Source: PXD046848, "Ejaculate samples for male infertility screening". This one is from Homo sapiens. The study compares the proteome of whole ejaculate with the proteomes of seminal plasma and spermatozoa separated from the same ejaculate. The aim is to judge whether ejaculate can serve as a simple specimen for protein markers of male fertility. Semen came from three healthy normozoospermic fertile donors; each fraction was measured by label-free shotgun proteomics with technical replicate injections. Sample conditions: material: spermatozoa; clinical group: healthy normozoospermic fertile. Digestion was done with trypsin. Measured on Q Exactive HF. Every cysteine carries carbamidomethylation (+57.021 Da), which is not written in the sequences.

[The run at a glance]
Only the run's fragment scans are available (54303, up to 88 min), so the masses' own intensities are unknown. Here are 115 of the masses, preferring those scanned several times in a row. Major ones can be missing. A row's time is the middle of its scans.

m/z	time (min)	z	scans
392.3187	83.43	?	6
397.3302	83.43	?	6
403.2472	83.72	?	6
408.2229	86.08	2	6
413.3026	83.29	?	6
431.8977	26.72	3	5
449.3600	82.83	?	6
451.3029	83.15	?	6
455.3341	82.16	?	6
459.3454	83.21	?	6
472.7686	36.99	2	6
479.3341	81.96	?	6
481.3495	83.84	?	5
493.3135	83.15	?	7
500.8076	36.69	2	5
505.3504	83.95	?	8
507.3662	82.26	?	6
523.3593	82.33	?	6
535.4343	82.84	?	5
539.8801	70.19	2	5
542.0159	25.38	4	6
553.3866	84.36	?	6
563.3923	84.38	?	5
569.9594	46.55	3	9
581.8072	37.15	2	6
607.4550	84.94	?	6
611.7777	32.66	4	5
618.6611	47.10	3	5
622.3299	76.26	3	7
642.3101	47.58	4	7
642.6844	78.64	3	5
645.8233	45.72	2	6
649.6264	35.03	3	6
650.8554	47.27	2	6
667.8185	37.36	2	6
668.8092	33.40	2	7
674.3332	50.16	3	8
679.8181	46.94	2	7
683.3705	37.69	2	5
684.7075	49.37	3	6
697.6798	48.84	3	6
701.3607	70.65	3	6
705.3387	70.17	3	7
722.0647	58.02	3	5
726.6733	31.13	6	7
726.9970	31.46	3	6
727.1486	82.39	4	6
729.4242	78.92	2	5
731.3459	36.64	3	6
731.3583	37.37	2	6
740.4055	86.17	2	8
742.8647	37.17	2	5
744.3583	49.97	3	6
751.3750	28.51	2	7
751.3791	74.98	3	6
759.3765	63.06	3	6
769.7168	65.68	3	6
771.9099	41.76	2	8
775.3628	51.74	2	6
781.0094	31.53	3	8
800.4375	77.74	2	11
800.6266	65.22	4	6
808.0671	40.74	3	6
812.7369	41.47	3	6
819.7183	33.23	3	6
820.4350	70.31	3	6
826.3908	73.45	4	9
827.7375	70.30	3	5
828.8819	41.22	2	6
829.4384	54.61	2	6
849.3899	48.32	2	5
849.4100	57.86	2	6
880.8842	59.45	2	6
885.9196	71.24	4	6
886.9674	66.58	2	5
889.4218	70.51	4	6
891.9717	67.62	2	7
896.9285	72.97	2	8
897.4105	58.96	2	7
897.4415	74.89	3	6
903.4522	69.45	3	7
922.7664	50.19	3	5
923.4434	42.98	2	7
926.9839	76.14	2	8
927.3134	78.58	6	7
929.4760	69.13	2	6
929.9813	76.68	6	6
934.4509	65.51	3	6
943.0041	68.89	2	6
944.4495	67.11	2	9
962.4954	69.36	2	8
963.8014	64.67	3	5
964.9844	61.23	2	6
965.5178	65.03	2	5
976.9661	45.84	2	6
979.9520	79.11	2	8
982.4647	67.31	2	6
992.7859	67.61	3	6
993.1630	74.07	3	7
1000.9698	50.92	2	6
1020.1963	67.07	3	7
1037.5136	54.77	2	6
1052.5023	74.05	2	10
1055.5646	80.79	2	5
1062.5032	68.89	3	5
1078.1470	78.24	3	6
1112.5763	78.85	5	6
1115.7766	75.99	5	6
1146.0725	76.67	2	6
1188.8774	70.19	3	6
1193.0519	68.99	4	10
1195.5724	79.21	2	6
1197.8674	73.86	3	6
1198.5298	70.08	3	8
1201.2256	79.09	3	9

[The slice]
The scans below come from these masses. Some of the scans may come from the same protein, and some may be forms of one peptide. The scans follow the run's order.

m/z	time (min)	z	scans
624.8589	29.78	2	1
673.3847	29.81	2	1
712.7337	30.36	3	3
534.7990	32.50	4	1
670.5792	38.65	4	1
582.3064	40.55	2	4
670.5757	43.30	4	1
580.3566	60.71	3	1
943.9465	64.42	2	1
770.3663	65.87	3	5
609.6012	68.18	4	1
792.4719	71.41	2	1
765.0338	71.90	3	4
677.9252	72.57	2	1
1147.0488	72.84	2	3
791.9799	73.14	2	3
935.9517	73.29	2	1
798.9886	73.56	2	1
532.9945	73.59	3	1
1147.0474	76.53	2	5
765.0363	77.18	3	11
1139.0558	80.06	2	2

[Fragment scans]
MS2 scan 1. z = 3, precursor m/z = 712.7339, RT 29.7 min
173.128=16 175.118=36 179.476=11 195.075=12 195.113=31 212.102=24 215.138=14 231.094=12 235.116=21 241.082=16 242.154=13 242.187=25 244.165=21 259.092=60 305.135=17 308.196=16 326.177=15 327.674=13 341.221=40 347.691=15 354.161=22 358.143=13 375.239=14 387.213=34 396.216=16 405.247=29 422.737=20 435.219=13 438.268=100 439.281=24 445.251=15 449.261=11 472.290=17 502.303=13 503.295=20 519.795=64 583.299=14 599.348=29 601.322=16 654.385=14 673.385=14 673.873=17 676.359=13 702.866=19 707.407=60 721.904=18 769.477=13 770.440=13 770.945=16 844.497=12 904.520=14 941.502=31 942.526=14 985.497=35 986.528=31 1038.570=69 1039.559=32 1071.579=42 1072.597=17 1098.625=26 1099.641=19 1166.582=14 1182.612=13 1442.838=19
Labelled peaks: y4 = 438.27 | y10 = 1038.57 | y10(2+) = 519.80 | y7 = 707.41 | b2 = 259.09 | y3 = 341.22 | b7-18(2+) = 387.21 | b19-18(2+) = 986.53 | y9 = 941.50 | internal-PP = 195.11 | internal-PPPL = 405.25 | b10 = 1098.63 | internal-IK = 242.19 | b3-18 = 354.16 | internal-PH = 235.12 | y2 = 244.17 | y8(2+) = 422.74 | y14 = 1442.84 | y14(2+) = 721.90 | b2-18 = 241.08 | y15(2+) iso1 = 770.95 | internal-PPL = 308.20 | b7(2+) = 396.22 | b6(2+) = 347.69 | y13(2+) = 673.39 | b6-18 = 676.36 | internal-PPPPL = 502.30 | y15(2+) = 770.44 | a2 = 231.09
Peptide call: EEIKPPPPPLPPHPATPPPK
Confidence: 99%
From: Glyceraldehyde-3-phosphate dehydrogenase, testis-specific (GAPDHS, O14556)

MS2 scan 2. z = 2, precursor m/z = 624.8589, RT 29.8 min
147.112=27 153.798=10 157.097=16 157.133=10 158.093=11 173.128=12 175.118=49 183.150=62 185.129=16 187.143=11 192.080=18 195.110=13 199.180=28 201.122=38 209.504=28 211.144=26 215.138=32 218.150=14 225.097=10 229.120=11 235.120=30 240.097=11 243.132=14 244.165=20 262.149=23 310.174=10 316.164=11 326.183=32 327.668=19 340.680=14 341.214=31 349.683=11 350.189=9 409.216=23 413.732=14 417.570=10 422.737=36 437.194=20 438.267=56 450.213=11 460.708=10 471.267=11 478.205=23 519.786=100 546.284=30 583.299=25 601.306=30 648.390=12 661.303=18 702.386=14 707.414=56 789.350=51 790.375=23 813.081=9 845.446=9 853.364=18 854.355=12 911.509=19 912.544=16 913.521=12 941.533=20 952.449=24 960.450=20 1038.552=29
Against scan 1, this peptide measures about 887.48 Da lighter. Shared peaks include that scan's y2, y3, y4, y7, y8(2+), y10 and y10(2+). Shifted by that mass: that scan's b10 to 211.14 (b2 here).
Labelled peaks: y10(2+) = 519.79 | a2 = 183.15 | y4 = 438.27 | y7 = 707.41 | y8(2+) = 422.74 | y3 = 341.21 | internal-PPHPAT = 601.31 | y10 = 1038.55 | y1 = 147.11 | b2 = 211.14 | y2 = 244.17 | y9 = 941.53 | y8-18(2+) = 413.73 | y9(2+) = 471.27
Peptide call: PLPPHPATPPPK
Confidence: 99%
From: Glyceraldehyde-3-phosphate dehydrogenase, testis-specific (GAPDHS, O14556)

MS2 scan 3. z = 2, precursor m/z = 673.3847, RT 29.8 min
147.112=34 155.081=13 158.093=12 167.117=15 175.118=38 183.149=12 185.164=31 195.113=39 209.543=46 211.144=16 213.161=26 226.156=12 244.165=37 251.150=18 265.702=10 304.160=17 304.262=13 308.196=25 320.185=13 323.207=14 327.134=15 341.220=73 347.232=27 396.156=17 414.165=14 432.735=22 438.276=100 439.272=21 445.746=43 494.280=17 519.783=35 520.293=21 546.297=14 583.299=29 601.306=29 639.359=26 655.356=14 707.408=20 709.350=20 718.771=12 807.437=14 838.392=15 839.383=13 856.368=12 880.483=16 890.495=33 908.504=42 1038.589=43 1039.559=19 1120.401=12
Compared with scan 2, this peptide measures about 97.05 Da heavier. The peaks in common include scan 2's y1, y2, y3, y4, y7 and y10(2+). Shifted by that mass: that scan's b2 to 308.20 (b3 here), y9 to 1038.59 (y10 here).
Labelled peaks: y4 = 438.28 | y3 = 341.22 | y10 = 1038.59 | b9-18(2+) = 445.75 | b9 = 908.50 | b2 = 195.11 | y2 = 244.17 | y10(2+) = 519.78 | y1 = 147.11 | b9-18 = 890.50 | internal-PPHPAT = 601.31 | b6 = 639.36 | b3 = 308.20 | y7 = 707.41 | b10-18(2+) = 494.28 | internal-PL = 211.14 | a2 = 167.12 | b8 = 807.44 | y3-18 = 323.21 | b6(2+) = 320.19 | internal-PL-28 = 183.15 | y2-18 = 226.16
Peptide call: PPLPPHPATPPPK
Confidence: 99%
From: Glyceraldehyde-3-phosphate dehydrogenase, testis-specific (GAPDHS, O14556)

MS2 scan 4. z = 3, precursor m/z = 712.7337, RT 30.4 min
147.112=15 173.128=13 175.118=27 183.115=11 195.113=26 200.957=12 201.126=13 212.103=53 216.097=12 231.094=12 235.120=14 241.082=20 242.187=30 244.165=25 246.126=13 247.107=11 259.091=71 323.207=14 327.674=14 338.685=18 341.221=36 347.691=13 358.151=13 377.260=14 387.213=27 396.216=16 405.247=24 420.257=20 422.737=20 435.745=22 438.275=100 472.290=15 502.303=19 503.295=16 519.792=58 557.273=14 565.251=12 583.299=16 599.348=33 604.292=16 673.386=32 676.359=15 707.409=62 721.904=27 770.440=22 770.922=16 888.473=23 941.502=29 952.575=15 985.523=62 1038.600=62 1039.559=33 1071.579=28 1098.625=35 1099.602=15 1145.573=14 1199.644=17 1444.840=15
The same precursor as scan 1. Shared peaks include scan 1's y4, y7, y8(2+), y9, y10(2+), y13(2+), y14(2+) and y15(2+).
Labelled peaks: y4 = 438.28 | b2 = 259.09 | b9 = 985.52 | y7 = 707.41 | y10(2+) = 519.79 | y3 = 341.22 | b10 = 1098.63 | y13(2+) = 673.39 | internal-IK = 242.19 | y9 = 941.50 | b7-18(2+) = 387.21 | y14(2+) = 721.90 | internal-PP = 195.11 | y2 = 244.17 | internal-PPPL = 405.25 | b8 = 888.47 | y15(2+) = 770.44 | b8-18(2+) = 435.75 | y4-18 = 420.26 | b2-18 = 241.08 | y8(2+) = 422.74 | internal-PPPPL = 502.30 | b6-18(2+) = 338.69 | b7(2+) = 396.22 | y1 = 147.11 | b6-18 = 676.36 | internal-PH = 235.12 | y3-18 = 323.21 | b6(2+) = 347.69 | a2 = 231.09
Peptide call: EEIKPPPPPLPPHPATPPPK
Confidence: 99%
From: Glyceraldehyde-3-phosphate dehydrogenase, testis-specific (GAPDHS, O14556)

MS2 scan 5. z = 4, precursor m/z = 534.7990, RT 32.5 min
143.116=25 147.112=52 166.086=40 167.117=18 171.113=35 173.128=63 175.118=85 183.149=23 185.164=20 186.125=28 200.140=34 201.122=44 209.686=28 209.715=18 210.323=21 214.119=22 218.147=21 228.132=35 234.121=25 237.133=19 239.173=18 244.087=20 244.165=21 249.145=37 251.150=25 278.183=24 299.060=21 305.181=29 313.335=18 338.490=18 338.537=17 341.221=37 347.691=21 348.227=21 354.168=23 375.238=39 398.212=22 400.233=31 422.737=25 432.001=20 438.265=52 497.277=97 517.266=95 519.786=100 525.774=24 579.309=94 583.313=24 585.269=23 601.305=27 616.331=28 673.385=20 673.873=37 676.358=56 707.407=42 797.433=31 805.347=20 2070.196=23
The same neutral mass as scan 4, at another charge, but 2 min later. Recurring here: that scan's y1, y2, y3, y4, y7, y8(2+), y10(2+) and y13(2+).
Labelled peaks: y10(2+) = 519.79 | b5-18 = 579.31 | b6-18 = 676.36 | y1 = 147.11 | y4 = 438.27 | y7 = 707.41 | y3 = 341.22 | y3(2+) = 171.11 | internal-PPHPAT = 601.31 | y8(2+) = 422.74 | b3-18 = 354.17 | b6(2+) = 347.69 | y2 = 244.17 | y13(2+) = 673.39
Peptide call: EEIKPPPPPLPPHPATPPPK
Confidence: 90%
From: Glyceraldehyde-3-phosphate dehydrogenase, testis-specific (GAPDHS, O14556)

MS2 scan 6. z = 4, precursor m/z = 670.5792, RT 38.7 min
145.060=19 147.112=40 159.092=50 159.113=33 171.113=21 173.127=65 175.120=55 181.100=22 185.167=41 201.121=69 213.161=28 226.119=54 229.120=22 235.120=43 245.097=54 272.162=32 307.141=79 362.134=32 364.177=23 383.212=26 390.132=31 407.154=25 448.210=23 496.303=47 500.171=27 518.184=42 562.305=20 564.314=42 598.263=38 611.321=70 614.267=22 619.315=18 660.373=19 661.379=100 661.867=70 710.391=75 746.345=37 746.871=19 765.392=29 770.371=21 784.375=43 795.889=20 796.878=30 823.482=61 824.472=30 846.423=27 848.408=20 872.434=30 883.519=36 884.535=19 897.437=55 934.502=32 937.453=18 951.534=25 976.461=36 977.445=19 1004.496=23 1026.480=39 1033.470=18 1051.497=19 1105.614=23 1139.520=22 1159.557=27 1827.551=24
Labelled peaks: y2 = 307.14 | y7 = 897.44 | b3-18 = 226.12 | y6 = 784.38 | y1 = 147.11 | y8 = 1026.48 | y4 = 598.26 | y12(2+) = 746.35 | b9 = 976.46 | y13(2+) = 795.89 | b2 = 145.06
Peptide call: GSVEFRN(+0.98)GQLVVDNHEISVYQCK
Confidence: 50%
Next best: GSVEFRNGQLVVDNHEISVYQCK selected as M+1 (35%)
Either deamidation, or the instrument picked a heavier isotope.
From: Glyceraldehyde-3-phosphate dehydrogenase, testis-specific (GAPDHS, O14556)

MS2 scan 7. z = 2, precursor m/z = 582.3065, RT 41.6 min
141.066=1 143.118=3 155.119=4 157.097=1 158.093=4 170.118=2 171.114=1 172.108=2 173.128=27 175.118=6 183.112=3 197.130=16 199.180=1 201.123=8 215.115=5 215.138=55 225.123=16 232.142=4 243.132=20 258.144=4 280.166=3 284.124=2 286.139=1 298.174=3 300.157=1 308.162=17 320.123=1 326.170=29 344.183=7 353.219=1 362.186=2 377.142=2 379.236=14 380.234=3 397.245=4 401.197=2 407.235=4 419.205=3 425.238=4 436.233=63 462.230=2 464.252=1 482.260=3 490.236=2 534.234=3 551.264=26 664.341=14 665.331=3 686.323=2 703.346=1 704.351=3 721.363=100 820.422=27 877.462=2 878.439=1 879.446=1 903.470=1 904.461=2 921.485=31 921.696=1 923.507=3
Labelled peaks: y7 = 721.36 | y4 = 436.23 | a2 = 215.14 | y9 = 921.49 | b3-18 = 326.17 | internal-TV-28 = 173.13 | y8 = 820.42 | y5 = 551.26 | b2 = 243.13 | b2-18 = 225.12 | y6 = 664.34 | internal-TV = 201.12 | b3 = 344.18 | y1 = 175.12 | y2-17 = 215.12 | b4-18 = 425.24 | internal-TVG = 258.14 | y2 = 232.14 | y1-17 = 158.09 | internal-GI-28 = 143.12 | y5-17 = 534.23 | b5-18 = 482.26 | internal-TV-18 = 183.11 | y4-17 = 419.21 | y3-17 = 362.19 | y9-17 = 904.46 | internal-N(+0.98)GF = 320.12 | y9-18 = 903.47 | internal-GIN(+0.98) = 286.14 | internal-GI = 171.11 | internal-VG = 157.10
Peptide call: ELTVGIN(+0.98)GFGR
Confidence: 99%
From: Glyceraldehyde-3-phosphate dehydrogenase, testis-specific (GAPDHS, O14556)

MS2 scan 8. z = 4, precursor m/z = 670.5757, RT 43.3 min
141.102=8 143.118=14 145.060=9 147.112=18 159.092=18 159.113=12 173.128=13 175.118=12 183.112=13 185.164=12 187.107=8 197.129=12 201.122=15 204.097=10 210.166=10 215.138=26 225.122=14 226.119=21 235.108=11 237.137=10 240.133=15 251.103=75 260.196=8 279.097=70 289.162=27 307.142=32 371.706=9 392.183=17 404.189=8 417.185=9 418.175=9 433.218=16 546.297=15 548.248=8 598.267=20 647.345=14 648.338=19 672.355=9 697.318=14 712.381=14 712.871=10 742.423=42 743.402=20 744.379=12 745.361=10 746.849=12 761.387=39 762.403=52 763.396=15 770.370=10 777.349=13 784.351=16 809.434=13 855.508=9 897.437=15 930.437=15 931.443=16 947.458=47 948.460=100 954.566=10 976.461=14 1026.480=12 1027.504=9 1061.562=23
Labelled peaks: b17(2+) = 948.46 | y2 = 307.14 | b3-18 = 226.12 | y4 = 598.27 | y1 = 147.11 | y6 = 784.35 | internal-EFR = 433.22 | y7 = 897.44 | b9 = 976.46 | y5 = 697.32 | y8 = 1026.48 | b2 = 145.06 | y3-17 = 418.18
Peptide call: GSVEFRN(+0.98)GQLVVDNHEISVYQCK
Confidence: 50%
Next best: GSVEFRNGQLVVDN(+0.98)HEISVYQCK (25%)
Too few site-determining ions to place the modification firmly.
From: Glyceraldehyde-3-phosphate dehydrogenase, testis-specific (GAPDHS, O14556), if the peptide is right

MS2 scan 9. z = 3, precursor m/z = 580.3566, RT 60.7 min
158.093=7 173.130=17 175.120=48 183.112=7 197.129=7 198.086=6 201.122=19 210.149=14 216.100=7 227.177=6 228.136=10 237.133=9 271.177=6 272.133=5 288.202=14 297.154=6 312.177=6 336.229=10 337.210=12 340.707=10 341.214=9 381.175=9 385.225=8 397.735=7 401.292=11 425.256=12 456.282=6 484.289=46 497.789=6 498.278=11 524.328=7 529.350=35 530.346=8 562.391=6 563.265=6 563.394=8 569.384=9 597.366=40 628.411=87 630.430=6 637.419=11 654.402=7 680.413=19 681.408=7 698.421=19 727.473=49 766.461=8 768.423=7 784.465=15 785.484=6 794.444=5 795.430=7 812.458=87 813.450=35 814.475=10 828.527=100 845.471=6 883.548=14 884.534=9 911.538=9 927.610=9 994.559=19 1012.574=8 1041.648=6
Labelled peaks: y7 = 828.53 | b7 = 812.46 | y5 = 628.41 | y6 = 727.47 | y1 = 175.12 | b4 = 484.29 | b5 = 597.37 | y4 = 529.35 | b6 = 698.42 | internal-VT = 201.12 | b6-18 = 680.41 | b9-18 = 994.56 | internal-VT-28 = 173.13 | a7 = 784.47 | y2 = 288.20 | y3 = 401.29 | b9-17(2+) = 498.28 | internal-VQ = 228.14 | b6-18(2+) = 340.71 | y8 = 927.61 | b8 = 911.54 | b9 = 1012.57 | b3 = 385.23 | internal-TN = 216.10 | b7-17 = 795.43 | b7-18(2+) = 397.74 | internal-VT-18 = 183.11 | y1-17 = 158.09 | internal-TN-18 = 198.09 | b9-18(2+) = 497.79 | y9 = 1041.65 | y2-17 = 271.18 | internal-LL = 227.18 | b2 = 272.13 | b7-18 = 794.44
Peptide call: RDIVLTNVTVVQLLR
Confidence: 99%
From: Glyceraldehyde-3-phosphate dehydrogenase, testis-specific (GAPDHS, O14556)

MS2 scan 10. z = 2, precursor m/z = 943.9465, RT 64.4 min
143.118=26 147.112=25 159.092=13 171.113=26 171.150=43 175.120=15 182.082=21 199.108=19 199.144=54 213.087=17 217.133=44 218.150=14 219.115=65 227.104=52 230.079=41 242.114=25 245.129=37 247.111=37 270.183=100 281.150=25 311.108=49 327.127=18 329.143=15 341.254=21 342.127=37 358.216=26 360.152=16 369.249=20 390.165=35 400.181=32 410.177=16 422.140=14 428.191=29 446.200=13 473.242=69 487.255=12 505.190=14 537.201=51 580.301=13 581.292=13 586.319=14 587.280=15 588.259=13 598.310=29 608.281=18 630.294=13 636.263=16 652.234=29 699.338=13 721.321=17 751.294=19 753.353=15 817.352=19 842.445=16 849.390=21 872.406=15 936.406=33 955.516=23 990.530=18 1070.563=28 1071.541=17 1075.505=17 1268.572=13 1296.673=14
Labelled peaks: b3 = 270.18 | internal-DPFI = 473.24 | b2 = 199.14 | internal-PEYM(+15.99) = 537.20 | a2 = 171.15 | internal-PEY = 390.17 | internal-AVND = 400.18 | b6 = 598.31 | y3 = 428.19 | b10 = 1070.56 | internal-PFI = 358.22 | y2 = 281.15 | b9 = 955.52 | a4 = 341.25 | y1 = 182.08 | b4 = 369.25 | y6 = 817.35 | b8 = 842.45 | y3-18 = 410.18 | y6-64 = 753.35 | b12 = 1296.67 | internal-PFIDPE = 699.34 | b6-18 = 580.30 | b6-17 = 581.29
Peptide call: VVAVNDPFIDPEYM(+15.99)VY
Confidence: 99%
From: Glyceraldehyde-3-phosphate dehydrogenase, testis-specific (GAPDHS, O14556)

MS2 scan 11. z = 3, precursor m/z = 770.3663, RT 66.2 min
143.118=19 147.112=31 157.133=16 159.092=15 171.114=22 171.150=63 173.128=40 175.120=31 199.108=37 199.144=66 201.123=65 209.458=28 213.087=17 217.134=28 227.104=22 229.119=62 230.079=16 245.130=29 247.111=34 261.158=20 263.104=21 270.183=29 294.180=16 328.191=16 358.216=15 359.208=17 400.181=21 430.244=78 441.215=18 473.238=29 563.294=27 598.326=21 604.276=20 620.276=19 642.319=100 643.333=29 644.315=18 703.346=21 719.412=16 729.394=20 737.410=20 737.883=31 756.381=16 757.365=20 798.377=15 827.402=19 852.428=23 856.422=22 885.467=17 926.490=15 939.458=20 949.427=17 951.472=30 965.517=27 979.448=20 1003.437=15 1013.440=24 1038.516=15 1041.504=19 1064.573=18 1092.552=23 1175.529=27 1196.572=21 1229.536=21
Against scan 10, the neutral mass is about 422.20 Da heavier. Shared peaks include that scan's b2 and b3. Moved by the same mass: that scan's y1 to 604.28 (y4 here), y2 to 703.35 (y5 here).
Labelled peaks: b2 = 199.14 | a2 = 171.15 | y1 = 147.11 | b3 = 270.18 | y7 = 1013.44 | y5 = 703.35 | b6 = 598.33 | y4 = 604.28 | y9(2+) = 620.28 | y3 = 441.22 | y2 = 294.18
Peptide call: VVAVNDPFIDPEYM(+15.99)VYM(+15.99)FK
Confidence: 99%
From: Glyceraldehyde-3-phosphate dehydrogenase, testis-specific (GAPDHS, O14556)

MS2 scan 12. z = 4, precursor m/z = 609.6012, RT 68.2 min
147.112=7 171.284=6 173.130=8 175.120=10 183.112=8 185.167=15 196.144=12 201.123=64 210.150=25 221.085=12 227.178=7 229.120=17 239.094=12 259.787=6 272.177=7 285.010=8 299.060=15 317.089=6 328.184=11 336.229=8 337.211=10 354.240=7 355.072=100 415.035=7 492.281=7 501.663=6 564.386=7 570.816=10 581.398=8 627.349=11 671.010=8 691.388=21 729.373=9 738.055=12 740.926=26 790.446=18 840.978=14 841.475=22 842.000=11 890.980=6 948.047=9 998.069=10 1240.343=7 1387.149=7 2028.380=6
Labelled peaks: a2 = 201.12 | y12(2+) = 740.93 | y14(2+) iso1 = 841.48 | y11(2+) = 691.39 | y13(2+) = 790.45 | b2 = 229.12 | y14(2+) = 840.98 | y10(2+) = 627.35 | b3 = 328.18 | y17(2+) = 998.07 | y9(2+) = 570.82 | y1 = 175.12 | y6 = 729.37
Peptide call: DIVLTNVTVVQLLR(+14.02)QPCPVTR
Confidence: 85%
From: Glyceraldehyde-3-phosphate dehydrogenase, testis-specific (GAPDHS, O14556)

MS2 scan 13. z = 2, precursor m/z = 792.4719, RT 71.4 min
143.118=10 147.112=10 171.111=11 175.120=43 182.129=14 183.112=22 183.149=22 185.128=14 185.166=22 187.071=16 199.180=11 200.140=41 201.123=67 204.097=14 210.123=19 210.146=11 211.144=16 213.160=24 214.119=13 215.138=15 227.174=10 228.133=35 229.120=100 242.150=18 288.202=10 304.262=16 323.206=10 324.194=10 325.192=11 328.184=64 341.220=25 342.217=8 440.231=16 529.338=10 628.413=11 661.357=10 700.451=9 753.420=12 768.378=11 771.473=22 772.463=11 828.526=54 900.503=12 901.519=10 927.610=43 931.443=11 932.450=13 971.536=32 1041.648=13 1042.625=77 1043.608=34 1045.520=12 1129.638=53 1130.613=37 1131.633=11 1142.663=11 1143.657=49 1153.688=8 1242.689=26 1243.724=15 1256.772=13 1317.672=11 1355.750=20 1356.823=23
Compared with scan 9, this peptide measures about 155.12 Da lighter. The peaks in common include that scan's y1, y2, y4, y5, y7 and y8.
Labelled peaks: b2 = 229.12 | y9 = 1042.63 | a2 = 201.12 | b3 = 328.18 | y7 = 828.53 | y10 = 1143.66 | y1 = 175.12 | y8 = 927.61 | internal-VQL = 341.22 | y11 = 1256.77 | y5 = 628.41 | y2 = 288.20 | y4 = 529.34
Peptide call: DIVLTN(+0.98)VTVVQLLR
Confidence: 99%
From: Glyceraldehyde-3-phosphate dehydrogenase, testis-specific (GAPDHS, O14556)

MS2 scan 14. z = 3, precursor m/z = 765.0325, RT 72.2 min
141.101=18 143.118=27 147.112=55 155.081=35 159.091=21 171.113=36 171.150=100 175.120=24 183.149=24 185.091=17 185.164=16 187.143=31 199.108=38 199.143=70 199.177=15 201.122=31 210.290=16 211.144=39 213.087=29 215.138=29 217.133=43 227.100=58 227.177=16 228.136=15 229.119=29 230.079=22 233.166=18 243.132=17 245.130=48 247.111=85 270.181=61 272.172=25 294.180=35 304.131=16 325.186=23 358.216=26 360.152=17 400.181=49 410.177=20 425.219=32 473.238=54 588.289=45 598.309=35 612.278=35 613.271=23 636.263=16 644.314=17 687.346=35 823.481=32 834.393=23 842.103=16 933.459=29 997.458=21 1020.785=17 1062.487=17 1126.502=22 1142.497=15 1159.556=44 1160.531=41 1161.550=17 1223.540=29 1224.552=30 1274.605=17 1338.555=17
Compared with scan 11, this peptide measures about 16.00 Da lighter. The peaks in common include that scan's b2, b3, y1 and y2. Moved by the same mass, divided by the ion's charge: scan 11's y3 to 425.22, y4 to 588.29, y5 to 687.35, y7 to 997.46, y9(2+) to 612.28.
Labelled peaks: a2 = 171.15 | b2 = 199.14 | b3 = 270.18 | y1 = 147.11 | internal-DPFI = 473.24 | internal-AVND = 400.18 | y4 = 588.29 | y9(2+) = 612.28 | b6 = 598.31 | y2 = 294.18 | y5 = 687.35 | y3 = 425.22 | y9 iso1 = 1224.55 | y9 = 1223.54 | y6 = 834.39 | y8 = 1126.50 | y7 = 997.46 | y8-64 = 1062.49 | internal-DPF = 360.15 | y10 = 1338.56 | internal-PEYM(+15.99)V = 636.26
Peptide call: VVAVNDPFIDPEYM(+15.99)VYMFK
Confidence: 99%
From: Glyceraldehyde-3-phosphate dehydrogenase, testis-specific (GAPDHS, O14556)

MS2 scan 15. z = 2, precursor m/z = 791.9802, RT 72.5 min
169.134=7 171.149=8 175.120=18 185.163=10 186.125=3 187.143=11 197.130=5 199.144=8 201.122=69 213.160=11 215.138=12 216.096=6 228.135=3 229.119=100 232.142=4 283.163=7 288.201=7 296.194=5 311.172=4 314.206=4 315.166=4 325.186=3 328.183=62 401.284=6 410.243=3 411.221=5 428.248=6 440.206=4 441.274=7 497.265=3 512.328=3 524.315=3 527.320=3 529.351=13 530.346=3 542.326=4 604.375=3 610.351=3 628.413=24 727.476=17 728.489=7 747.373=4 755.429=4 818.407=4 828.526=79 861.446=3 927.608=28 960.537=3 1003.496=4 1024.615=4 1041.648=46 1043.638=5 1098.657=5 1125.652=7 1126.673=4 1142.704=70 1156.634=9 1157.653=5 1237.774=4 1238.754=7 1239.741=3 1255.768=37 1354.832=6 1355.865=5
Against scan 13, the neutral mass is about 0.98 Da lighter. Recurring here: scan 13's b2, b3, y1, y2, y4, y5, y7 and y8. Shifted by that mass: that scan's y9 to 1041.65, y11 to 1255.77.
Labelled peaks: b2 = 229.12 | y7 = 828.53 | y10 = 1142.70 | a2 = 201.12 | b3 = 328.18 | y9 = 1041.65 | y11 = 1255.77 | y8 = 927.61 | y5 = 628.41 | y1 = 175.12 | y6 = 727.48 | y4 = 529.35 | internal-LT = 215.14 | internal-LT-28 = 187.14 | internal-IV = 213.16 | internal-IV-28 = 185.16 | internal-VV-28 = 171.15 | internal-VV = 199.14 | y2 = 288.20 | b4 = 441.27 | y11-17 = 1238.75 | y10-17 = 1125.65 | y12 = 1354.83 | internal-TN = 216.10 | internal-VLTN = 428.25 | y3 = 401.28 | internal-LT-18 = 197.13 | internal-VLT-18 = 296.19 | internal-TNV = 315.17 | y11-18 = 1237.77 | internal-VLT = 314.21 | y9-17 = 1024.62 | b5 = 542.33 | b7 = 755.43 | b5-18 = 524.32 | internal-VQ = 228.14 | y4-17 = 512.33
Peptide call: DIVLTNVTVVQLLR
Confidence: 99%
From: Glyceraldehyde-3-phosphate dehydrogenase, testis-specific (GAPDHS, O14556)

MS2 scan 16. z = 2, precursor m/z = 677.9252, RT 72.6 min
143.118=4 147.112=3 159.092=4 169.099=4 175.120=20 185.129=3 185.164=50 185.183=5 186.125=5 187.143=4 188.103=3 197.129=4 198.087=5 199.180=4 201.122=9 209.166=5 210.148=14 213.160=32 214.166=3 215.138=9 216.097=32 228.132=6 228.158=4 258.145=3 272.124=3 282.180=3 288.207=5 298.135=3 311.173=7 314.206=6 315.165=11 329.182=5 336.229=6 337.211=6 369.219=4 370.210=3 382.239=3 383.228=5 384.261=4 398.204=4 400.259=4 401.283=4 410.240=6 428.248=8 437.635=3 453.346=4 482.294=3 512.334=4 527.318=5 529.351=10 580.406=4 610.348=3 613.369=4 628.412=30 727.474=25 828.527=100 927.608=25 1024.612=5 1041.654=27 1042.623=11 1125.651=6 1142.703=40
Against scan 15, the neutral mass is about 228.11 Da lighter. The peaks in common include scan 15's y3, y4, y5, y6, y7, y8, y9 and y10. Shifted by that mass: scan 15's b4 to 213.16 (b2 here), b7 to 527.32 (b5 here).
Labelled peaks: y7 = 828.53 | a2 = 185.16 | y10 = 1142.70 | b2 = 213.16 | internal-TN = 216.10 | y5 = 628.41 | y9 = 1041.65 | y6 = 727.47 | y8 = 927.61 | y1 = 175.12 | internal-TNV = 315.17 | y4 = 529.35 | internal-VT = 201.12 | internal-LT = 215.14 | b4 = 428.25 | internal-LTN-18 = 311.17 | b4-18 = 410.24 | y10-17 = 1125.65 | b3 = 314.21 | internal-VQ = 228.13 | y9-17 = 1024.61 | b5 = 527.32 | internal-TN-18 = 198.09 | internal-LTN = 329.18 | y2 = 288.21 | a4 = 400.26 | internal-LT-28 = 187.14 | internal-LT-18 = 197.13 | y3 = 401.28 | y3-17 = 384.26 | b2 iso1 = 214.17 | internal-TN-28 = 188.10 | b6-18 = 610.35
Peptide call: VLTNVTVVQLLR
Confidence: 99%
From: Glyceraldehyde-3-phosphate dehydrogenase, testis-specific (GAPDHS, O14556)

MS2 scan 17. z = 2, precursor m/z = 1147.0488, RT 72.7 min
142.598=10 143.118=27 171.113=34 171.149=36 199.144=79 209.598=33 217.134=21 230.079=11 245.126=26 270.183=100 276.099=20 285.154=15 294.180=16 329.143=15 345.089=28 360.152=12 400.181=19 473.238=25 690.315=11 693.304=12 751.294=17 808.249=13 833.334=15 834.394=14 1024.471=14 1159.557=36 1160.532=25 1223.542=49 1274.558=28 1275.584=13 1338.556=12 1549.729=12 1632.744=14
Labelled peaks: b3 = 270.18 | b2 = 199.14 | y9 = 1223.54 | a2 = 171.15 | internal-DPFI = 473.24 | internal-AVND = 400.18 | y2 = 294.18 | internal-AVN = 285.15 | internal-VND = 329.14 | y6 = 834.39 | y10 = 1338.56 | internal-DPF = 360.15
Peptide call: VVAVNDPFIDPEYM(+15.99)VYMFK
Confidence: 50%
Next best: VVAVNDPFIDPEYMVYM(+15.99)FK (40%)
Too few site-determining ions to place the modification firmly.
From: Glyceraldehyde-3-phosphate dehydrogenase, testis-specific (GAPDHS, O14556)

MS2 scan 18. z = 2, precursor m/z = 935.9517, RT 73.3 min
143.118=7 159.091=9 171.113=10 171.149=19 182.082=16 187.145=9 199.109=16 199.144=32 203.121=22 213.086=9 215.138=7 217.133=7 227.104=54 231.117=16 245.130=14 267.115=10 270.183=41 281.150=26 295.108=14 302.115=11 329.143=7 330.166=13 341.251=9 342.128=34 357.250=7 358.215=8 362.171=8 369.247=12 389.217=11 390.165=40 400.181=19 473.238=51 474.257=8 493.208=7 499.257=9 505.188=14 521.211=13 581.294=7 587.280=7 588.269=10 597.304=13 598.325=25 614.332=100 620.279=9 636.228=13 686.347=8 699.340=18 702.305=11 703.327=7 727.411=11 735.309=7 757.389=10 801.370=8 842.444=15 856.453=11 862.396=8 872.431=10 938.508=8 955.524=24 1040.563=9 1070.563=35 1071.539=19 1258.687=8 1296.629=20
Relative to scan 10, this peptide measures about 15.99 Da lighter. Recurring here: scan 10's b2, b3, b4, b8, b9, b10, y1 and y2.
Labelled peaks: internal-DPFI = 473.24 | b3 = 270.18 | internal-PEY = 390.17 | b10 = 1070.56 | internal-DPE = 342.13 | b2 = 199.14 | y2 = 281.15 | b6 = 598.33 | b9 = 955.52 | b12 = 1296.63 | internal-AVND = 400.18 | a2 = 171.15 | internal-PFIDPE = 699.34 | y1 = 182.08 | b8 = 842.44 | internal-PEYM = 521.21 | b4 = 369.25 | internal-PEYMV = 620.28 | internal-PFI = 358.22 | b9-17 = 938.51 | b6-17 = 581.29
Peptide call: VVAVNDPFIDPEYMVY
Confidence: 99%
From: Glyceraldehyde-3-phosphate dehydrogenase, testis-specific (GAPDHS, O14556)

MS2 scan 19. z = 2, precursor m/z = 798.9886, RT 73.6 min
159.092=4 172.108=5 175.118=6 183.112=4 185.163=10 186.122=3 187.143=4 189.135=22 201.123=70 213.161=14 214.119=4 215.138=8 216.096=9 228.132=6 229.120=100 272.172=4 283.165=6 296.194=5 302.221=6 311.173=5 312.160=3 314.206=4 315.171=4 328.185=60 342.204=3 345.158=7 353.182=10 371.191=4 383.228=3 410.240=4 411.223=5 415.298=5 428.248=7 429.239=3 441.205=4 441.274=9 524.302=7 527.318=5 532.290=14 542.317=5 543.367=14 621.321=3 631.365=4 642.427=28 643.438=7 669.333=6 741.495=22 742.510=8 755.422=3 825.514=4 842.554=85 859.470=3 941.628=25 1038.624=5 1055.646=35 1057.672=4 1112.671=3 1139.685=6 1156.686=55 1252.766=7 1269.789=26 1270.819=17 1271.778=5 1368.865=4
Compared with scan 15, this peptide measures about 14.02 Da heavier. The peaks in common include that scan's b2, b3, b4, b5 and b7. Shifted by that mass: scan 15's y1 to 189.14, y2 to 302.22, y3 to 415.30, y4 to 543.37, y5 to 642.43.
Labelled peaks: b2 = 229.12 | y7 = 842.55 | a2 = 201.12 | b3 = 328.19 | y10 = 1156.69 | y9 = 1055.65 | y5 = 642.43 | y11 = 1269.79 | y8 = 941.63 | y1 = 189.14 | y6 = 741.50 | internal-IV = 213.16 | y4 = 543.37 | internal-IV-28 = 185.16 | internal-TN = 216.10 | b4 = 441.27 | internal-LT = 215.14 | y11-17 = 1252.77 | internal-VLTN = 428.25 | b5-18 = 524.30 | internal-VQ = 228.13 | y2 = 302.22 | y10-17 = 1139.69 | internal-VLT-18 = 296.19 | y3 = 415.30 | b5 = 542.32 | y1-17 = 172.11 | y9-17 = 1038.62 | internal-VLT = 314.21 | y7-17 = 825.51 | y12 = 1368.87 | internal-LT-28 = 187.14 | internal-NV = 214.12 | internal-NV-28 = 186.12 | b7 = 755.42
Peptide call: DIVLTNVTVVQLLR(+14.02)
Confidence: 90%
From: Glyceraldehyde-3-phosphate dehydrogenase, testis-specific (GAPDHS, O14556)

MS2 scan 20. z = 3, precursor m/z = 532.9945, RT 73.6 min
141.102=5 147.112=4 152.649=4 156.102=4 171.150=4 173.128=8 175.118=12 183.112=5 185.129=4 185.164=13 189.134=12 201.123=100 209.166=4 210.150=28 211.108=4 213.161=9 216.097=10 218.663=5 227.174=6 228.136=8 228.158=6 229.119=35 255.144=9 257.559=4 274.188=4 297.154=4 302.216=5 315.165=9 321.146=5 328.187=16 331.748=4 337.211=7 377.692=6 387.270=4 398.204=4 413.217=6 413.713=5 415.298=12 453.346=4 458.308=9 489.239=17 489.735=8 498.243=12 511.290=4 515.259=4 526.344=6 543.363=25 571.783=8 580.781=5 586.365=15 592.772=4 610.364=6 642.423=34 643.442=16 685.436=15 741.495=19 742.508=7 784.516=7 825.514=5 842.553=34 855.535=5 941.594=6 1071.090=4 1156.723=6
The same neutral mass as scan 19, at another charge and at about the same time. Recurring here: that scan's b3, y1, y2, y3, y4, y5, y6 and y7.
Labelled peaks: a2 = 201.12 | b2 = 229.12 | y7 = 842.55 | y5 = 642.42 | y4 = 543.36 | y6 = 741.50 | b3 = 328.19 | internal-IV-28 = 185.16 | y1 = 189.13 | y3 = 415.30 | internal-TN = 216.10 | internal-IV = 213.16 | internal-TNV = 315.17 | internal-VQ = 228.14 | y4-17 = 526.34 | y10 = 1156.72 | internal-LL = 227.17 | y2 = 302.22 | y7-17 = 825.51 | b2-18 = 211.11 | internal-TNV-18 = 297.15
Peptide call: DIVLTNVTVVQLLR(+14.02)
Confidence: 90%
From: Glyceraldehyde-3-phosphate dehydrogenase, testis-specific (GAPDHS, O14556)

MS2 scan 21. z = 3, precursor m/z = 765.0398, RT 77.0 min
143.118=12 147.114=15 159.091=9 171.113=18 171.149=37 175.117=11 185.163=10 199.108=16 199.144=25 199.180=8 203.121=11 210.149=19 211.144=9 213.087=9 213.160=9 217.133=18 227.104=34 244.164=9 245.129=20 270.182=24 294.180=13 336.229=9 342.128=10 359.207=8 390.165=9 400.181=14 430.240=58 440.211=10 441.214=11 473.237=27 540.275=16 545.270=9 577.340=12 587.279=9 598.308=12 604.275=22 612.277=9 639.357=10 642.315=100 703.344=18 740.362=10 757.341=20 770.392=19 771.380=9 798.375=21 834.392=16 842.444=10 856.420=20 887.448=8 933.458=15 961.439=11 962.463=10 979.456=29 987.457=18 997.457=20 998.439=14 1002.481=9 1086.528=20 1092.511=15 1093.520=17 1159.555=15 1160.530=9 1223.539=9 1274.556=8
Same precursor as scan 14, but 5 min later. A modification may sit on another residue here, which would move the fragments between the two sites. Recurring here: scan 14's b3, b6, y1, y2, y6, y7, y9 and y9(2+).
Labelled peaks: a2 = 171.15 | internal-DPFI = 473.24 | b2 = 199.14 | b3 = 270.18 | y4 = 604.28 | y7 = 997.46 | y6-64 = 770.39 | y5 = 703.34 | y6 = 834.39 | y7-64 = 933.46 | y9-64 = 1159.56 | y1 = 147.11 | internal-AVND = 400.18 | y2 = 294.18 | b6 = 598.31 | y3 = 441.21 | b8 = 842.44 | internal-DPE = 342.13 | y9(2+) = 612.28 | y9 = 1223.54 | internal-PEY = 390.17
Peptide call: VVAVNDPFIDPEYMVYM(+15.99)FK
Confidence: 99%
From: Glyceraldehyde-3-phosphate dehydrogenase, testis-specific (GAPDHS, O14556)

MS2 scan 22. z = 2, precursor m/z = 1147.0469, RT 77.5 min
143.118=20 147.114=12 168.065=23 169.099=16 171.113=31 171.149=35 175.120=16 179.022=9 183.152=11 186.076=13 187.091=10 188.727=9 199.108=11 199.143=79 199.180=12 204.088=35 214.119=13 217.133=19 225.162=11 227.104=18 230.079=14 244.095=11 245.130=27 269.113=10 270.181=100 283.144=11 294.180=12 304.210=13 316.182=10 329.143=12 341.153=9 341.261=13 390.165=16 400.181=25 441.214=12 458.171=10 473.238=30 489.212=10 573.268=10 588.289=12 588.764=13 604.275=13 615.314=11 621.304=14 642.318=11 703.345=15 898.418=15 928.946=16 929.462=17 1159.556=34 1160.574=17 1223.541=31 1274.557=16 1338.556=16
The same neutral mass as scan 14, at another charge, but 5 min later. A modification may sit on another residue here, which would move the fragments between the two sites. Recurring here: scan 14's b2, b3, y1, y2, y9 and y10.
Labelled peaks: b3 = 270.18 | b2 = 199.14 | a2 = 171.15 | y9 = 1223.54 | internal-DPFI = 473.24 | internal-AVND = 400.18 | internal-PEY = 390.17 | y10 = 1338.56 | y5 = 703.35 | y4 = 604.28 | internal-VND = 329.14 | y3 = 441.21 | y1 = 147.11 | y2 = 294.18 | internal-YM(+15.99)F = 458.17
Peptide call: VVAVNDPFIDPEYMVYM(+15.99)FK
Confidence: 99%
From: Glyceraldehyde-3-phosphate dehydrogenase, testis-specific (GAPDHS, O14556)

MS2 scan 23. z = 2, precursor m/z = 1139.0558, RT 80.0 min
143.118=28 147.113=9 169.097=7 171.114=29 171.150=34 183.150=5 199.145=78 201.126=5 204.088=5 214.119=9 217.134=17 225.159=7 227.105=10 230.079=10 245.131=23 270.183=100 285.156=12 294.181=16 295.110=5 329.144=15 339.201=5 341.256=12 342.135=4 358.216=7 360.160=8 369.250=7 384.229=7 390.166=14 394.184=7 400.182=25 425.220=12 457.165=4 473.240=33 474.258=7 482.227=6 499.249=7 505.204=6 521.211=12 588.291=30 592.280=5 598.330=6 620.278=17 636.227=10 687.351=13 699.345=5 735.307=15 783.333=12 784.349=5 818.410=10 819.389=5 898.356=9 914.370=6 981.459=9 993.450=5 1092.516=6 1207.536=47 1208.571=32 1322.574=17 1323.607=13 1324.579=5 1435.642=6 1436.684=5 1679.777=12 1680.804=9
Against scan 14, this peptide measures about 15.98 Da lighter. Shared peaks include that scan's b2, b3, y1, y2, y3, y4 and y5. Shifted by that mass: that scan's y6 to 818.41, y7 to 981.46, y9 to 1207.54, y10 to 1322.57.
Labelled peaks: b3 = 270.18 | b2 = 199.15 | y9 = 1207.54 | a2 = 171.15 | internal-DPFI = 473.24 | y4 = 588.29 | internal-VA = 171.11 | internal-VA-28 = 143.12 | internal-AVND = 400.18 | internal-PF = 245.13 | y10 = 1322.57 | internal-PF-28 = 217.13 | internal-PEYMV = 620.28 | y2 = 294.18 | internal-VND = 329.14 | internal-PEY = 390.17 | y5 = 687.35 | y3 = 425.22 | a4 = 341.26 | internal-AVN = 285.16 | internal-PEYMVY = 783.33 | y13 = 1679.78 | internal-PE = 227.11 | y6 = 818.41 | y1 = 147.11 | y7 = 981.46 | internal-VN = 214.12 | b4 = 369.25 | b6 = 598.33 | y11 = 1435.64 | internal-YM = 295.11
Peptide call: VVAVNDPFIDPEYMVYMFK
Confidence: 99%
From: Glyceraldehyde-3-phosphate dehydrogenase, testis-specific (GAPDHS, O14556)

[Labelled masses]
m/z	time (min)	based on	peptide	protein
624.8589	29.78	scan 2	PLPPHPATPPPK	GAPDHS
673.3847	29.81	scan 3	PPLPPHPATPPPK	GAPDHS
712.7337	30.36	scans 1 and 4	EEIKPPPPPLPPHPATPPPK	GAPDHS
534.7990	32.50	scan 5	EEIKPPPPPLPPHPATPPPK	GAPDHS
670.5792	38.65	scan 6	GSVEFRN(+0.98)GQLVVDNHEISVYQCK (uncertain)	GAPDHS
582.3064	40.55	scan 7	ELTVGIN(+0.98)GFGR	GAPDHS
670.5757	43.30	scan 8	GSVEFRN(+0.98)GQLVVDNHEISVYQCK (only a guess)	GAPDHS, if the peptide is right
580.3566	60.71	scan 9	RDIVLTNVTVVQLLR	GAPDHS
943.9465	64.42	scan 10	VVAVNDPFIDPEYM(+15.99)VY	GAPDHS
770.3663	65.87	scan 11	VVAVNDPFIDPEYM(+15.99)VYM(+15.99)FK	GAPDHS
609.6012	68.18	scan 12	DIVLTNVTVVQLLR(+14.02)QPCPVTR	GAPDHS
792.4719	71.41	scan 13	DIVLTN(+0.98)VTVVQLLR	GAPDHS
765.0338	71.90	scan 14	VVAVNDPFIDPEYM(+15.99)VYMFK	GAPDHS
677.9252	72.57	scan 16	VLTNVTVVQLLR	GAPDHS
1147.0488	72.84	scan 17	VVAVNDPFIDPEYM(+15.99)VYMFK (site uncertain)	GAPDHS
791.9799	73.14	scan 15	DIVLTNVTVVQLLR	GAPDHS
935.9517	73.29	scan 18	VVAVNDPFIDPEYMVY	GAPDHS
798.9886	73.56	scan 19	DIVLTNVTVVQLLR(+14.02)	GAPDHS
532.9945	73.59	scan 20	DIVLTNVTVVQLLR(+14.02)	GAPDHS
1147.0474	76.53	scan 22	VVAVNDPFIDPEYMVYM(+15.99)FK	GAPDHS
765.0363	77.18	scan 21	VVAVNDPFIDPEYMVYM(+15.99)FK	GAPDHS
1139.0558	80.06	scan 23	VVAVNDPFIDPEYMVYMFK	GAPDHS

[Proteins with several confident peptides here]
- Scans 1, 2, 3, 4, 5, 6, 7, 9, 10, 11, 12, 13, 14, 15, 16, 17, 18, 19, 20, 21, 22 and 23: 11 peptides of Glyceraldehyde-3-phosphate dehydrogenase, testis-specific (GAPDHS, O14556). These scans cover residues 4-25, 49-68, 75-85, 101-119 and 129-151 of its 408 residues. Scan 8 may belong here too.